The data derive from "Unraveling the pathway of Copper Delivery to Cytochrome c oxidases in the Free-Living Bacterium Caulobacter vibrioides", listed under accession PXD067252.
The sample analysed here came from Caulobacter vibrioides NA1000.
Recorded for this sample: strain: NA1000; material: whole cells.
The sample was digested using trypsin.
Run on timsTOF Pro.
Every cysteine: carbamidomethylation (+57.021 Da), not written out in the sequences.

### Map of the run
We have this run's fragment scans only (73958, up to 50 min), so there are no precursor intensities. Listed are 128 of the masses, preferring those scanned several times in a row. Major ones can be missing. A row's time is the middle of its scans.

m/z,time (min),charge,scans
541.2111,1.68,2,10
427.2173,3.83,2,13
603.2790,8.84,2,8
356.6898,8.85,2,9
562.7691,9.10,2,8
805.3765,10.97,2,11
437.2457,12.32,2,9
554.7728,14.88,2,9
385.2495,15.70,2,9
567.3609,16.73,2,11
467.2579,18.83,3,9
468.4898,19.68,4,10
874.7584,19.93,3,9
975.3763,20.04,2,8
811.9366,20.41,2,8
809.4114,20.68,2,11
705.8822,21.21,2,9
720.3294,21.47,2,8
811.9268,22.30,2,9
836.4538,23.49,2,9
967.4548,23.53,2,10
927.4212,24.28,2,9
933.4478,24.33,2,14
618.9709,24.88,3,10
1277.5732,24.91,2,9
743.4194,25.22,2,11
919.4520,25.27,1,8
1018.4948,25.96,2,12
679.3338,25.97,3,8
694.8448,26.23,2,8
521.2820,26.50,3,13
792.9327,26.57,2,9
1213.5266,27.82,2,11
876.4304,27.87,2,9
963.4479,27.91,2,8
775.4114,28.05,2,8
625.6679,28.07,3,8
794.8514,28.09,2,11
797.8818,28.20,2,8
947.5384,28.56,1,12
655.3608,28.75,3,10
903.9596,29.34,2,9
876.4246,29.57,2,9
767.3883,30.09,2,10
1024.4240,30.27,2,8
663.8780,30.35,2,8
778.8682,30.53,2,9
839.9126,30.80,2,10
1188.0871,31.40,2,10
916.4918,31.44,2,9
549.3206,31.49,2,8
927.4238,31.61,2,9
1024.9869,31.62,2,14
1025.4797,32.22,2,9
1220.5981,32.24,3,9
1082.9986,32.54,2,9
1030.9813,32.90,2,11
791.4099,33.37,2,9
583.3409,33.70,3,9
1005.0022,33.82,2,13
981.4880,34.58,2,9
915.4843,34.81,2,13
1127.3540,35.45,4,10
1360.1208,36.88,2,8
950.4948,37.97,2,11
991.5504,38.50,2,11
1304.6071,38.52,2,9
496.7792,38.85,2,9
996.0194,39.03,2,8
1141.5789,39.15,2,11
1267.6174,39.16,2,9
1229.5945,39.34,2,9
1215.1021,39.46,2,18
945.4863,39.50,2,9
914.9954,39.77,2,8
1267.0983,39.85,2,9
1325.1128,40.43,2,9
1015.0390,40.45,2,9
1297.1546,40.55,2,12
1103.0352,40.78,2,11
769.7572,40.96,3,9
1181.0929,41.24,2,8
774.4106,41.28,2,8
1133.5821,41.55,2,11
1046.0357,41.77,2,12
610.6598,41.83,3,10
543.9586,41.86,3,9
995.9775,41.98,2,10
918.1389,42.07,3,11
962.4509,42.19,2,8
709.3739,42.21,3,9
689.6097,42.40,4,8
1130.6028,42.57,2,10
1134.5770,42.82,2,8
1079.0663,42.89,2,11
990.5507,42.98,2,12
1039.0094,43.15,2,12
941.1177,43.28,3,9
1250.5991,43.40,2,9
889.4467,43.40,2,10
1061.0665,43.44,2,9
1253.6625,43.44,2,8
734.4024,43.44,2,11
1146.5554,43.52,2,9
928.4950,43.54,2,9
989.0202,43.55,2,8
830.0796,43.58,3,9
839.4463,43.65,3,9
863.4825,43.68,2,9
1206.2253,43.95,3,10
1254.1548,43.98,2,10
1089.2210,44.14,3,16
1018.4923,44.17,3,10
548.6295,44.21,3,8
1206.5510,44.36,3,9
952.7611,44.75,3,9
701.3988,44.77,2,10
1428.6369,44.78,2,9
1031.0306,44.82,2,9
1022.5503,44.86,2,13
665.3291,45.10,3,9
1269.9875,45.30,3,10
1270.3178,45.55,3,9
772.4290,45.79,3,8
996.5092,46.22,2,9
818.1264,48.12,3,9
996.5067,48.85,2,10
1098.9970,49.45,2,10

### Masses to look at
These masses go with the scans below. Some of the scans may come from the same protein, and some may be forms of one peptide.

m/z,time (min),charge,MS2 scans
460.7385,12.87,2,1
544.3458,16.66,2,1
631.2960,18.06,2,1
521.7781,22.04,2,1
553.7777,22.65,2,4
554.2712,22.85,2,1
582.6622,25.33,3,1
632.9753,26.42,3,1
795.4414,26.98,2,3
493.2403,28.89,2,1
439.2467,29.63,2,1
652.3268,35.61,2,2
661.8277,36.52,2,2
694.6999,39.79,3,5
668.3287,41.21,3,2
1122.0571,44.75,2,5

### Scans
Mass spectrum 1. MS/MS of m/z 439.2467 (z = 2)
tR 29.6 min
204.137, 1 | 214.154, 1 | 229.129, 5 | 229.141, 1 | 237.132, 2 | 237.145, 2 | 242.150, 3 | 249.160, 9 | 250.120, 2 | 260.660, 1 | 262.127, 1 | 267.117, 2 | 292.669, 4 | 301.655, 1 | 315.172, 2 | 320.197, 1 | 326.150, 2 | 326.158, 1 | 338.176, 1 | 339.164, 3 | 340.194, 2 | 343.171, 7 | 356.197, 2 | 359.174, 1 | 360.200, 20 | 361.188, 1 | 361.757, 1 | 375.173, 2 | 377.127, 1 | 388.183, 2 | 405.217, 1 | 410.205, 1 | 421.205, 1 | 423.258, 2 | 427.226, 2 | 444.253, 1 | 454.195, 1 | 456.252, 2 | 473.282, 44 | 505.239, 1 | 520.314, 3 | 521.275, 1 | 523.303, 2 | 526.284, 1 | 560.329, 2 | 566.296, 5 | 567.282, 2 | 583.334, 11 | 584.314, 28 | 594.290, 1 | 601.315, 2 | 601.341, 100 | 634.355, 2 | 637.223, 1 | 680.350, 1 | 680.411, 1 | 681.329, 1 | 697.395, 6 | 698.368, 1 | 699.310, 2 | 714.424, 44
Peak assignments: 360.20 y3 +NAR | 473.28 y4 +I | 237.15 y4^2+ | 601.34 y5 +Q | 714.42 y6 +L | 405.22 b3 +YLQ | 229.13 y2-17 | 343.17 y3-17 | 456.25 y4-17 | 584.31 y5-17 | 697.40 y6-17 | 388.18 b3-17 | 249.16 a2 | 214.15 int(LQ-28) | 242.15 int(LQ) | 427.23 int(QINA)
Assignment: YLQINAR
Chance of being right: 98%

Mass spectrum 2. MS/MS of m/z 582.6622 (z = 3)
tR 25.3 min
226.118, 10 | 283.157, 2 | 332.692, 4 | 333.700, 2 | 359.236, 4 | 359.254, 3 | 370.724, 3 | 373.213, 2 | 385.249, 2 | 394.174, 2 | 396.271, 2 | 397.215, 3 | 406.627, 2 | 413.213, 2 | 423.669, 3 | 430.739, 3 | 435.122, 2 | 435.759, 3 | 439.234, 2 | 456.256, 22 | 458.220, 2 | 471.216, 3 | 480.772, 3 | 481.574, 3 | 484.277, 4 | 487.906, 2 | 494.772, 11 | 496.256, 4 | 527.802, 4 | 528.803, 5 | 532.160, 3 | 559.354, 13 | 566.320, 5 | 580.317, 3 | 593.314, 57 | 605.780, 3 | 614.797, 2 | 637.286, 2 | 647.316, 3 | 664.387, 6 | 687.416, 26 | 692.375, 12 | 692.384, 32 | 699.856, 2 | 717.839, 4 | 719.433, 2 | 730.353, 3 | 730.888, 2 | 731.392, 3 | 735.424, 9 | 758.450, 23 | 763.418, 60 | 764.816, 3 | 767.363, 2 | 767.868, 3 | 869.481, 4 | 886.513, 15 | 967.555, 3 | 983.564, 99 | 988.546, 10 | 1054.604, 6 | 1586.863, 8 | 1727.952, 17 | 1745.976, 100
Peak assignments: 359.24 y3 +ALR | 559.35 y5 +TV | 687.42 y6 +Q | 758.45 y7 +A | 886.51 y8 +Q | 983.56 y9 +P | 1054.60 y10 +A | 527.80 y10^2+ | 456.26 b4 | 593.31 b5 +H | 692.38 b6 +V | 763.42 b7 +A | 430.74 b8^2+ +P | 988.55 b9 +Q | 494.77 b9^2+ | 370.72 y7-18^2+ | 869.48 y8-17 | 439.23 b4-17 | 373.21 b7-18^2+ | 664.39 a6 | 735.42 a7 | 1745.98 p | 226.12 int(PQ)
Assignment: RAIDHVAPQAQTVALR
Chance of being right: 99%

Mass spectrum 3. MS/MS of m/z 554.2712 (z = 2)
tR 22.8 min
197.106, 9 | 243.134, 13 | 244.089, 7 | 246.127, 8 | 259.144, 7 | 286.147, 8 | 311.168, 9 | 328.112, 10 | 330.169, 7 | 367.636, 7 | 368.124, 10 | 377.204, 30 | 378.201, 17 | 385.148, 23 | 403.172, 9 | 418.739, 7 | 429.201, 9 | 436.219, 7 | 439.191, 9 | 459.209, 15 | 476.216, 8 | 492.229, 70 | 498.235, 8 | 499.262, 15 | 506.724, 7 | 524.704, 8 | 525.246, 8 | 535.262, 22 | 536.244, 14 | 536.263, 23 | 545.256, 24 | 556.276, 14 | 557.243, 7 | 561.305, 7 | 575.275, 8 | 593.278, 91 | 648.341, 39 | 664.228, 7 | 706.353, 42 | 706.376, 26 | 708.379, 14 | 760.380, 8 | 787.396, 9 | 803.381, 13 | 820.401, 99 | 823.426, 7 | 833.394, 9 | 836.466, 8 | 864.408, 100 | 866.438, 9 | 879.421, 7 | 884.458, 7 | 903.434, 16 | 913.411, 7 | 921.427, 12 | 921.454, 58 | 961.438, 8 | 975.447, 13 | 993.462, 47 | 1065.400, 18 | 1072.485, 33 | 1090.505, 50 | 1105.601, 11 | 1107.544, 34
Peak assignments: 377.20 y3 +TEK | 492.23 y4 +N[+0.9840] | 593.28 y5 +T | 706.35 y6 +L | 820.40 y7 +N | 921.45 y8 +T | 961.44 b8 | 575.28 y5-18 | 803.38 y7-17 | 903.43 y8-18 | 385.15 b3-17 | 498.24 b4-17 | 545.26 p-18^2+ | 330.17 int(LTN[+0.9840])
Assignment: WTNLTN[+0.9840]TEK
Chance of being right: 99%

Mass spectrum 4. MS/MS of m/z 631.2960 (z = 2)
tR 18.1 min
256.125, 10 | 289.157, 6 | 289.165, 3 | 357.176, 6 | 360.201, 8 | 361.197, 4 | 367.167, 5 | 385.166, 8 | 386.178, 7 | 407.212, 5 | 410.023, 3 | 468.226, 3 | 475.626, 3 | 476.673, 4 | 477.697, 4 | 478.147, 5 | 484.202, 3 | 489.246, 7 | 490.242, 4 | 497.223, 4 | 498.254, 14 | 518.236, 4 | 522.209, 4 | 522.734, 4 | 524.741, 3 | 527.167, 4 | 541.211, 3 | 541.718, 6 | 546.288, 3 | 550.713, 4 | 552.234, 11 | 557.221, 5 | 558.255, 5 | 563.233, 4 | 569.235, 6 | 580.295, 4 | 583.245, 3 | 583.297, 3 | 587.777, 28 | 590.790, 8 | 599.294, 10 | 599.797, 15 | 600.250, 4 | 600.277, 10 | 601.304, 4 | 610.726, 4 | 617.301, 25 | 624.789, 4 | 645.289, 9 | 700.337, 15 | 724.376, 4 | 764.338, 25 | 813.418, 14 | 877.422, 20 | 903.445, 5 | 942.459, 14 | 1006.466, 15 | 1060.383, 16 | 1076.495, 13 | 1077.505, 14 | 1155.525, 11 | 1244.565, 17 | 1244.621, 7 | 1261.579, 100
Peak assignments: 289.17 y2 +NR | 360.20 y3 +A | 489.25 y4 +E | 617.30 y5 +Q | 764.34 y6 +M[+15.9949] | 877.42 y7 +L | 1006.47 y8 +E | 1077.51 y9 +A | 587.78 y10^2+ +P | 256.13 b3 +SPA | 385.17 b4 +E | 498.25 b5 +L | 645.29 b6 +M[+15.9949] | 599.29 y5-18 | 600.28 y5-17 | 700.34 y6-64 | 813.42 y7-64 | 367.17 b4-18 | 357.18 a4
Assignment: SPAELM[+15.9949]QEANR
Chance of being right: 99%

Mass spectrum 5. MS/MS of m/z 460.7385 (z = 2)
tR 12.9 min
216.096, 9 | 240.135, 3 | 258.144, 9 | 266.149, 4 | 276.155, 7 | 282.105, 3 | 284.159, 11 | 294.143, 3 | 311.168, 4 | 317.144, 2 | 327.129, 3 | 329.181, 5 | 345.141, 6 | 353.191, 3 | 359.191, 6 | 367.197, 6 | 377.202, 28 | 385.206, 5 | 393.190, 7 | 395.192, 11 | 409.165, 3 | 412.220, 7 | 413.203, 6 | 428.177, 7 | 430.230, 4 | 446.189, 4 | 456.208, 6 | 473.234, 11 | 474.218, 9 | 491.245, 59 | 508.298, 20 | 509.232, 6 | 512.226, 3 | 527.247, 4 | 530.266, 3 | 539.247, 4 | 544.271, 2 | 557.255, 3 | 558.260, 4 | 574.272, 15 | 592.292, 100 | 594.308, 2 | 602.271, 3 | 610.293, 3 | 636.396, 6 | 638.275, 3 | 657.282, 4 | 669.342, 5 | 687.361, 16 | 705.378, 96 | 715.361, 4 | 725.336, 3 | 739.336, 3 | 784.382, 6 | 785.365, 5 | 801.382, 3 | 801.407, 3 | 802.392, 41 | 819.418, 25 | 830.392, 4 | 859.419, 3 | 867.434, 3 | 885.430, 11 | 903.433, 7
Peak assignments: 276.16 y2 +EK | 377.20 y3 +T | 491.25 y4 +N | 592.29 y5 +T | 705.38 y6 +L | 353.19 y6^2+ | 819.42 y7 +N | 216.10 b2 +TN | 329.18 b3 +L | 430.23 b4 +T | 544.27 b5 +N | 258.14 y2-18 | 359.19 y3-18 | 473.23 y4-18 | 474.22 y4-17 | 687.36 y6-18 | 801.41 y7-18 | 802.39 y7-17 | 311.17 b3-18 | 412.22 b4-18 | 413.20 b4-17 | 527.25 b5-17 | 317.14 int(TNT) | 327.13 int(NTE-18) | 345.14 int(NTE) | 446.19 int(TNTE)
Assignment: TNLTNTEK
Chance of being right: 99%

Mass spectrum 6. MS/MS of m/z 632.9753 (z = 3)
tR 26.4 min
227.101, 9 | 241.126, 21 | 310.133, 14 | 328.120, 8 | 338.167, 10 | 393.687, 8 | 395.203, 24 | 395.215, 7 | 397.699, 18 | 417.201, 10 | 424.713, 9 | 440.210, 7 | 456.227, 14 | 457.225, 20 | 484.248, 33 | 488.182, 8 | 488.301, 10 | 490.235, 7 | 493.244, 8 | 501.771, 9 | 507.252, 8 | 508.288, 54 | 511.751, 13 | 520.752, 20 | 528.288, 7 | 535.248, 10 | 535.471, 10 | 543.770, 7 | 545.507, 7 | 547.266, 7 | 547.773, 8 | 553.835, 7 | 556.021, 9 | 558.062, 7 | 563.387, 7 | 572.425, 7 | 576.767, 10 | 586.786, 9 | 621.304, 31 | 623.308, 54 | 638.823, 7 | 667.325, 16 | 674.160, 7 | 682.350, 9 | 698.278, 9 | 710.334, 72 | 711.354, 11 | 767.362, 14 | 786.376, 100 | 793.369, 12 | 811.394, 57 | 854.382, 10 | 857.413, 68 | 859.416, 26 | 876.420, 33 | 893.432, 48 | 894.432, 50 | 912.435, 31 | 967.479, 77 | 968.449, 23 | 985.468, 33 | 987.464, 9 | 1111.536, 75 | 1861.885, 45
Peak assignments: 395.20 y3 +GYR | 508.29 y4 +L | 623.31 y5 +D | 786.38 y6 +Y | 393.69 y6^2+ | 857.41 y7 +A | 985.47 y8 +Q | 493.24 y8^2+ | 543.77 y9^2+ +T | 484.25 b4 | 710.33 b6 +PE | 811.39 b7 +T | 912.44 b8 +T | 520.75 b9^2+ +Q | 1111.54 b10 +A | 967.48 y8-18 | 968.45 y8-17 | 535.25 y9-17^2+ | 241.13 b2-17 | 793.37 b7-18 | 894.43 b8-18 | 511.75 b9-18^2+ | 547.27 b10-18^2+ | 682.35 a6 | 227.10 int(PE)
Assignment: TRPEPETTQAYDLGYR
Chance of being right: 99%

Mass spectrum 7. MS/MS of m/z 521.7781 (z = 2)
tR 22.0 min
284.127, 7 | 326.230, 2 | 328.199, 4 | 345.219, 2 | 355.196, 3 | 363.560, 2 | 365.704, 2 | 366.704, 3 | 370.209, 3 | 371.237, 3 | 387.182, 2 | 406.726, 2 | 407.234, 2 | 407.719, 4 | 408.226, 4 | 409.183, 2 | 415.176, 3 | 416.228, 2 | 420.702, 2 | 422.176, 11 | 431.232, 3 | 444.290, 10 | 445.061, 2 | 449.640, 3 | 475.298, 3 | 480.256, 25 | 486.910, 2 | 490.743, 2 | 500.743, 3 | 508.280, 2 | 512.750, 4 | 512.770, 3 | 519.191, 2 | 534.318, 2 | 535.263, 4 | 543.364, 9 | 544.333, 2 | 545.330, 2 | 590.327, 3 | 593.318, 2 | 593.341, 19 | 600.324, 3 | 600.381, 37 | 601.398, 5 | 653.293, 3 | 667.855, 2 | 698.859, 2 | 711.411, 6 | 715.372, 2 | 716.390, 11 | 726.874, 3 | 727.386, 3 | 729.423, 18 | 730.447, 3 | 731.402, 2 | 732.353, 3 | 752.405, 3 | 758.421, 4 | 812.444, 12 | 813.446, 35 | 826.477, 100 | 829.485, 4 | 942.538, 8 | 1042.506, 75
Peak assignments: 345.22 y3 +VAR | 444.29 y4 +V | 543.36 y5 +V | 600.38 y6 +G | 729.42 y7 +E | 826.48 y8 +P | 328.20 y3-17 | 711.41 y7-18 | 512.77 p-18^2+
Assignment: SEPEGVVVAR
Chance of being right: 99%

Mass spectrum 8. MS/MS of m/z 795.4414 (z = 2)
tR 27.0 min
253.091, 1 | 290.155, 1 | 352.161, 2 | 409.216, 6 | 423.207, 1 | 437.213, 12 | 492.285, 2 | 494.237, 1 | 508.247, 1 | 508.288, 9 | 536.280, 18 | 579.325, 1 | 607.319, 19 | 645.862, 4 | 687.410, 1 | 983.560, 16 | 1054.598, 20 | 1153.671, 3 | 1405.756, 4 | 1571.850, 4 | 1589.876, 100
Relative to scan 2, the neutral mass is about 156.10 Da lighter. Recurring here: scan 2's y6, y9 and y10. Moved by the same mass: scan 2's b5 to 437.21 (b4 here), b6 to 536.28 (b5 here), b7 to 607.32 (b6 here).
Peak assignments: 687.41 y6 | 983.56 y9 +PQA | 492.29 y9^2+ | 1054.60 y10 +A | 1153.67 y11 +V | 645.86 y12^2+ +H | 1405.76 y13 +D | 437.21 b4 | 536.28 b5 +V | 607.32 b6 +A | 409.22 a4 | 508.29 a5 | 579.33 a6 | 1589.88 p | 253.09 int(DH) | 352.16 int(DHV)
Assignment: AIDHVAPQAQTVALR
Chance of being right: 90%

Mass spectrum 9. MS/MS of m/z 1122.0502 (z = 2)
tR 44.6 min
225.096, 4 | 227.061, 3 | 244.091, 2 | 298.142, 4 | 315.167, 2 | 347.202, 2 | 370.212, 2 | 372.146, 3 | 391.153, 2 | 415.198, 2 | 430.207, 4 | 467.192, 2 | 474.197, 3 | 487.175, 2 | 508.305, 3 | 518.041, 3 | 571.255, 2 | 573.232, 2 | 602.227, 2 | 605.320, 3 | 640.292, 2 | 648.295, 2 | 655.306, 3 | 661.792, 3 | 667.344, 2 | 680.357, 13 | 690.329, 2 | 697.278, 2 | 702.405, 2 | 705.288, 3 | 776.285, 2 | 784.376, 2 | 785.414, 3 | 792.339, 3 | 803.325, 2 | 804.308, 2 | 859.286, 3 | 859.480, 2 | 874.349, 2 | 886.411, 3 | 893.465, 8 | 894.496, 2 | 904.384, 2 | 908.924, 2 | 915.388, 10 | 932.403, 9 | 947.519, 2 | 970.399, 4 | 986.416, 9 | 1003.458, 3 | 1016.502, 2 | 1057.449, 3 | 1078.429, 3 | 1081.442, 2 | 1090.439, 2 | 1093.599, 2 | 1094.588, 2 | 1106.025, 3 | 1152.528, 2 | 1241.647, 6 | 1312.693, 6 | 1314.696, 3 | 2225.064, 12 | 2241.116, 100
Peak assignments: 508.31 y4 | 680.36 y6 +GD | 893.47 y8 +NV | 1093.60 y10 +SI | 705.29 b6 | 932.40 b8 +NI | 1003.46 b9 +A | 605.32 y5-18 | 573.23 b5-17 | 915.39 b8-17 | 986.42 b9-17 | 315.17 int(SIN) | 372.15 int(NEQ) | 487.18 int(NEQD)
Assignment: AFNEQDNIAFSINVGDVVYK
Chance of being right: 90%

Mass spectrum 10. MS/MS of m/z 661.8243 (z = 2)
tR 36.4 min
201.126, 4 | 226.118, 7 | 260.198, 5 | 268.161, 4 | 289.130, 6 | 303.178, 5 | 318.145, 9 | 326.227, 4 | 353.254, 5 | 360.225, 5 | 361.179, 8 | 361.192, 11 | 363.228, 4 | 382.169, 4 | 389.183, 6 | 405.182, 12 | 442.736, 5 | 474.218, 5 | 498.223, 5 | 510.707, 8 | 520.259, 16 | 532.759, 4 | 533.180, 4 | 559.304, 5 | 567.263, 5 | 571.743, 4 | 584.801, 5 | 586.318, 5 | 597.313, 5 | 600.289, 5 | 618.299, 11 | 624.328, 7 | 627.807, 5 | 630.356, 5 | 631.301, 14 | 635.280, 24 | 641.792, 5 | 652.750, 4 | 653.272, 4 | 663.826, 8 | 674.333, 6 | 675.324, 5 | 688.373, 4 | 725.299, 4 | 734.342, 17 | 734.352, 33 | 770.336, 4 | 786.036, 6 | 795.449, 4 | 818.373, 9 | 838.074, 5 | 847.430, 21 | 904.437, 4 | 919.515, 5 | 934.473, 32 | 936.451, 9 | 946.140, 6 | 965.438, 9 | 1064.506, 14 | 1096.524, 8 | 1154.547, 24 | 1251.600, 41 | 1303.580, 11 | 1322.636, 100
Peak assignments: 520.26 y4 | 635.28 y5 +N[+0.9840] | 734.35 y6 +V | 847.43 y7 +L | 934.47 y8 +S | 1154.55 y10 +GY | 1251.60 y11 +P | 226.12 b3 +APG | 389.18 b4 +Y | 688.37 b7 +SLV | 1322.64 p | 318.15 int(PGY)
Assignment: APGYSLVN[+0.9840]MDVR
Chance of being right: 99%

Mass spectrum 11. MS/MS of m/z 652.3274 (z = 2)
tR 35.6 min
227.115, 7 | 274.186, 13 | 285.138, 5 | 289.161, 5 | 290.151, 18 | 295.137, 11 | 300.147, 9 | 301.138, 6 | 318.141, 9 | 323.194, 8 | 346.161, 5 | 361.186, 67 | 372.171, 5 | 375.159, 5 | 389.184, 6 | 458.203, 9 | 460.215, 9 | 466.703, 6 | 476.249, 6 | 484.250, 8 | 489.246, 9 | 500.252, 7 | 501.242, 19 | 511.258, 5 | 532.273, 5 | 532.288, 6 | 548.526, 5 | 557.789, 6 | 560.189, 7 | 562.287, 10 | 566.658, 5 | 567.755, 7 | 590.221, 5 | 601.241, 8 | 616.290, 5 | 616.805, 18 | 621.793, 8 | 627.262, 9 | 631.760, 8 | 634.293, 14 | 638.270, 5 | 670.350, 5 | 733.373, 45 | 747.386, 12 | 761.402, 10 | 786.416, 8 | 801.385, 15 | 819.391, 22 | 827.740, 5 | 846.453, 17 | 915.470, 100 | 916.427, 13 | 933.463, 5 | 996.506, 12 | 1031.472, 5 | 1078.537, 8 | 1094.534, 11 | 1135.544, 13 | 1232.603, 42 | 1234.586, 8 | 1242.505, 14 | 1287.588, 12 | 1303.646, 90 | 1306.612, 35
Relative to scan 10, the neutral mass is about 18.99 Da lighter. Recurring here: scan 10's b4. Moved by the same mass: scan 10's y8 to 915.47, y10 to 1135.54, y11 to 1232.60.
Peak assignments: 274.19 y2 +VR | 634.29 y5 +NMD | 733.37 y6 +V | 846.45 y7 +L | 915.47 y8 +S[-18.0106] | 1078.54 y9 +Y | 1135.54 y10 +G | 1232.60 y11 +P | 616.81 y11^2+ | 389.18 b4 | 458.20 b5 +S[-18.0106] | 670.35 b7 +LV | 616.29 y5-18 | 361.19 a4 | 1303.65 p | 500.25 int(PGYS[-18.0106]L)
Assignment: APGYS[-18.0106]LVNMDVR
Chance of being right: 90%

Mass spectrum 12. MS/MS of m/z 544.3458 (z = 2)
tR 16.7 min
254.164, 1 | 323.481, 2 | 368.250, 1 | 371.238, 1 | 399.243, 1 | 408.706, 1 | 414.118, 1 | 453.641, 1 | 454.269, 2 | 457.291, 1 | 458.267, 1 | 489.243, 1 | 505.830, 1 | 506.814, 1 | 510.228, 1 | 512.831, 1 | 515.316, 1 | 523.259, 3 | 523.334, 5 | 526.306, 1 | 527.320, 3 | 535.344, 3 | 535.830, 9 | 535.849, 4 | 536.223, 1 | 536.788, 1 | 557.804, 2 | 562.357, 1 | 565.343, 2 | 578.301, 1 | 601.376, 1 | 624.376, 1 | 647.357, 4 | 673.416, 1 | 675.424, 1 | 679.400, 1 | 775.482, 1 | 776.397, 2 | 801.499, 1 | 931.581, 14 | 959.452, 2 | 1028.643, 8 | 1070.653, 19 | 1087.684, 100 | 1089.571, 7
Peak assignments: 371.24 y3 +PVR | 931.58 y8 | 254.16 b2 +RP | 457.29 b8^2+ | 399.24 b7-17^2+ | 535.34 p-18^2+ | 535.83 p-17^2+ | 1087.68 p | 535.85 p-18^2+ isotope
Assignment: RPLPPRPVR
Chance of being right: 90%

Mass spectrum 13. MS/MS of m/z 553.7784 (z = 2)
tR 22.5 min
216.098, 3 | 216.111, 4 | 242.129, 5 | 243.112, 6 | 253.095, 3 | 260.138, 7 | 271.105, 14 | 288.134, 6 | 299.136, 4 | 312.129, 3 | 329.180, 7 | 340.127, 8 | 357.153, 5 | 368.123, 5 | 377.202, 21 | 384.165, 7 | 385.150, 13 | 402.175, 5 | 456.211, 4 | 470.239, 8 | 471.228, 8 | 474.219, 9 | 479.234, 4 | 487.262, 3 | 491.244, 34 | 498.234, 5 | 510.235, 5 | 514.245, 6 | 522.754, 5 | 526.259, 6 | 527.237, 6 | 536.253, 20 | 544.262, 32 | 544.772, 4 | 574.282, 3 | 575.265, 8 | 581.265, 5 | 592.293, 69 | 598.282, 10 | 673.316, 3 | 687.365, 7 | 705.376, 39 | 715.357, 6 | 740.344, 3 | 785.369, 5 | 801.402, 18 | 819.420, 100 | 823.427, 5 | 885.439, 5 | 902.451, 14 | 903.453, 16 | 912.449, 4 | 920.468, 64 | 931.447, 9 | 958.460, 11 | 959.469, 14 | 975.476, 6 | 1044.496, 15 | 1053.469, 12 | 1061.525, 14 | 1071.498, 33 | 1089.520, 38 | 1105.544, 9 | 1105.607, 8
Relative to scan 3, this peptide measures about 0.99 Da lighter. Recurring here: scan 3's y3. Shifted by that mass: scan 3's y4 to 491.24, y5 to 592.29, y6 to 705.38, y7 to 819.42, y8 to 920.47.
Peak assignments: 377.20 y3 +TEK | 491.24 y4 +N | 592.29 y5 +T | 705.38 y6 +L | 819.42 y7 +N | 920.47 y8 +T | 288.13 b2 +WT | 402.18 b3 +N | 474.22 y4-17 | 574.28 y5-18 | 575.27 y5-17 | 687.37 y6-18 | 801.40 y7-18 | 902.45 y8-18 | 384.17 b3-18 | 385.15 b3-17 | 498.23 b4-17 | 260.14 a2 | 544.77 p-18^2+ | 216.10 int(TN) | 329.18 int(TNL)
Assignment: WTNLTNTEK
Chance of being right: 99%

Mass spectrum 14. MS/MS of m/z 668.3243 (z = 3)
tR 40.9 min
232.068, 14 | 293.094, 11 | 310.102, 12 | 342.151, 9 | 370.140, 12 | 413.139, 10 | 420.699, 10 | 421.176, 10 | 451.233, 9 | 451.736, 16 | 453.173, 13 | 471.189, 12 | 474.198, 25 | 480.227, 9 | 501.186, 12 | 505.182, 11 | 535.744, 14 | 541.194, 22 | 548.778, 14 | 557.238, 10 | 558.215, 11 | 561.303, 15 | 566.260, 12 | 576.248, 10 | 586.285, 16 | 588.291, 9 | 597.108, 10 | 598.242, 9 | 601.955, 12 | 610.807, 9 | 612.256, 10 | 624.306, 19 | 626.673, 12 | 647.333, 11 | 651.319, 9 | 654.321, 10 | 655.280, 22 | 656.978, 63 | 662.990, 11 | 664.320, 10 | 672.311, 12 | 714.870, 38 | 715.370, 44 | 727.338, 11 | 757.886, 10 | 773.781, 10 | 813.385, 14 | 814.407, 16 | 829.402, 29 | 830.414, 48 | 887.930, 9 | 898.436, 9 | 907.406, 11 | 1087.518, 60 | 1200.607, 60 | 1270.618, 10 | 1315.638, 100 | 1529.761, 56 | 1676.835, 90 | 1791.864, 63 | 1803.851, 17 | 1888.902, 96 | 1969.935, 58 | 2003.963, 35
Peak assignments: 561.30 y4 | 830.41 y7 +PGD | 451.23 y8^2+ +A | 1087.52 y9 +W | 1200.61 y10 +L | 1315.64 y11 +D | 714.87 y12^2+ +L | 1529.76 y13 +T | 1676.84 y14 +F | 1791.86 y15 +D | 1888.90 y16 +P | 474.20 b4 | 1270.62 b11 | 813.39 y7-17 | 535.74 y9-17^2+ | 887.93 y15-17^2+ | 310.10 b3-17 | 557.24 b5-18 | 558.22 b5-17 | 898.44 b8-18 | 715.37 y12^2+ isotope
Assignment: NPDFTLDLWAPGDETRR
Chance of being right: 99%

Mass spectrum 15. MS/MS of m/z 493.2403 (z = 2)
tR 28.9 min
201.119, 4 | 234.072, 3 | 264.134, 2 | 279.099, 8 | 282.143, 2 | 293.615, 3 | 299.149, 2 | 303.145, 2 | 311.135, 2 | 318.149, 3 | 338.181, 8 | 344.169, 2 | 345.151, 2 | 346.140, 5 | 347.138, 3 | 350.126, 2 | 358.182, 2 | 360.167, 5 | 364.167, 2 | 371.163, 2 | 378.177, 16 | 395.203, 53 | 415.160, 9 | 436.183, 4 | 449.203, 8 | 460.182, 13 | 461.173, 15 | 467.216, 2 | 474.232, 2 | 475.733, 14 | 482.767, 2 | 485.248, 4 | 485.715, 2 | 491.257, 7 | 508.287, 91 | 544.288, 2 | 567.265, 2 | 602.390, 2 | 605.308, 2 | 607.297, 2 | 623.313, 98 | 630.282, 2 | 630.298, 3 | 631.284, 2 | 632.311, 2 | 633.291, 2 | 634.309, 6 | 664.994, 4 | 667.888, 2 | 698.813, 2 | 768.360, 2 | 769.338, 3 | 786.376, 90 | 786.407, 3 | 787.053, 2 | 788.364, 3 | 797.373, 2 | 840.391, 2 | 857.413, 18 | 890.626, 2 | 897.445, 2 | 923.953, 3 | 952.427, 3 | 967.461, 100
Against scan 6, the neutral mass is about 911.44 Da lighter. Shared peaks include that scan's y3, y4, y5, y6 and y7.
Peak assignments: 338.18 y2 +YR | 395.20 y3 +G | 508.29 y4 +L | 623.31 y5 +D | 786.38 y6 +Y | 857.41 y7 +A | 378.18 y3-17 | 491.26 y4-17 | 605.31 y5-18 | 768.36 y6-18 | 840.39 y7-17 | 345.15 b3-18 | 346.14 b3-17 | 460.18 b4-18 | 630.28 b6-18 | 279.10 int(YD) | 449.20 int(YDLG)
Assignment: QAYDLGYR
Chance of being right: 99%

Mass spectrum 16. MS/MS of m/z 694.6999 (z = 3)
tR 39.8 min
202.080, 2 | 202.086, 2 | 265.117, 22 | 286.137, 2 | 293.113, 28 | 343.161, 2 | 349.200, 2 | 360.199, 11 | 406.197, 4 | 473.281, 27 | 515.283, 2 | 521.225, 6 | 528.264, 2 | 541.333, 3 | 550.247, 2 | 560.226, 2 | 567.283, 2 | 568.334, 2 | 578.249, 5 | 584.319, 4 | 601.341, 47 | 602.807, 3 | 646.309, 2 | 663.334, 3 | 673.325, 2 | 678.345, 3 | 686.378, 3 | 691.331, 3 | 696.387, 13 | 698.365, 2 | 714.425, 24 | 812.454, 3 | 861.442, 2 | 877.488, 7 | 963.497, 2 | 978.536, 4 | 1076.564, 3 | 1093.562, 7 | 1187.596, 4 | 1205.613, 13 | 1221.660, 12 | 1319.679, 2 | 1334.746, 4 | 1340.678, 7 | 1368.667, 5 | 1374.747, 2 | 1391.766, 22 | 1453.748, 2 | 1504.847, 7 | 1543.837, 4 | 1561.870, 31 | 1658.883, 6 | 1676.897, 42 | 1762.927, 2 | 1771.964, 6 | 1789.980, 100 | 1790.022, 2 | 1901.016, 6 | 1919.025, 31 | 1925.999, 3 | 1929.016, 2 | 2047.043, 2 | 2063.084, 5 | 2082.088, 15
Compared with scan 1, the neutral mass is about 1204.60 Da heavier. Shared peaks include that scan's y3, y4, y5 and y6.
Peak assignments: 360.20 y3 +NAR | 473.28 y4 +I | 601.34 y5 +Q | 714.43 y6 +L | 877.49 y7 +Y | 978.54 y8 +T | 1093.56 y9 +D | 1221.66 y10 +K | 1334.75 y11 +L | 1391.77 y12 +G | 696.39 y12^2+ | 1504.85 y13 +L | 1561.87 y14 +G | 1676.90 y15 +D | 1789.98 y16 +L | 1919.03 y17 +E | 293.11 b2 +YE | 406.20 b3 +L | 521.23 b4 +D | 578.25 b5 +G | 691.33 b6 +L | 861.44 b8 +GL | 1205.61 b11 +KDT | 1368.67 b12 +Y | 584.32 y5-17 | 349.20 y6-17^2+ | 1374.75 y12-17 | 1658.88 y15-18 | 1771.96 y16-18 | 1901.02 y17-18 | 673.33 b6-18 | 1187.60 b11-18 | 265.12 a2 | 550.25 a5 | 663.33 a6 | 1340.68 a12 | 2082.09 p | 343.16 int(DGLG)
Assignment: YELDGLGLKDTYLQINAR
Chance of being right: 99%

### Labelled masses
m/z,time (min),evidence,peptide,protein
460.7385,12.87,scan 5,TNLTNTEK,TonB-dependent receptor (A0A0H3C4Q2)
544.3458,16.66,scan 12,RPLPPRPVR,Uncharacterized protein (A0A0H3C8X9)
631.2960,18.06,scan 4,SPAELM[+15.9949]QEANR,Uncharacterized protein (A0A0H3C8X9)
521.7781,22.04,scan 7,SEPEGVVVAR,Uncharacterized protein (A0A0H3C8X9)
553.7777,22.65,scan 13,WTNLTNTEK,TonB-dependent receptor (A0A0H3C4Q2)
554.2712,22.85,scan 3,WTNLTN[+0.9840]TEK,TonB-dependent receptor (A0A0H3C4Q2)
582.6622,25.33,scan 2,RAIDHVAPQAQTVALR,Uncharacterized protein (A0A0H3C8X9)
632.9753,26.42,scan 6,TRPEPETTQAYDLGYR,TonB-dependent receptor (A0A0H3C4Q2)
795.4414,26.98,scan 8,AIDHVAPQAQTVALR,Uncharacterized protein (A0A0H3C8X9)
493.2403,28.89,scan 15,QAYDLGYR,TonB-dependent receptor (A0A0H3C4Q2)
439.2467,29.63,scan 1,YLQINAR,TonB-dependent receptor (A0A0H3C4Q2)
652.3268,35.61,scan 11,APGYS[-18.0106]LVNMDVR,TonB-dependent receptor (A0A0H3C4Q2)
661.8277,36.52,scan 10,APGYSLVN[+0.9840]MDVR,TonB-dependent receptor (A0A0H3C4Q2)
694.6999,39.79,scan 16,YELDGLGLKDTYLQINAR,TonB-dependent receptor (A0A0H3C4Q2)
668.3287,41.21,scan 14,NPDFTLDLWAPGDETRR,Uncharacterized protein (A0A0H3C8X9)
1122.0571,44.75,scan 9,AFNEQDNIAFSINVGDVVYK,TonB-dependent receptor (A0A0H3C4Q2)

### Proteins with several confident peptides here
- Scans 1, 3, 5, 6, 9, 10, 11, 13, 15 and 16: 8 peptides of TonB-dependent receptor (CCNA_00210, A0A0H3C4Q2). These scans cover residues 590-605, 629-648 and 728-766 of its 803 residues.
- Scans 2, 4, 7, 8, 12 and 14: 6 peptides of Uncharacterized protein (CCNA_02091, A0A0H3C8X9). These scans cover residues 45-54, 109-124, 132-148, 152-162 and 173-181 of its 306 residues.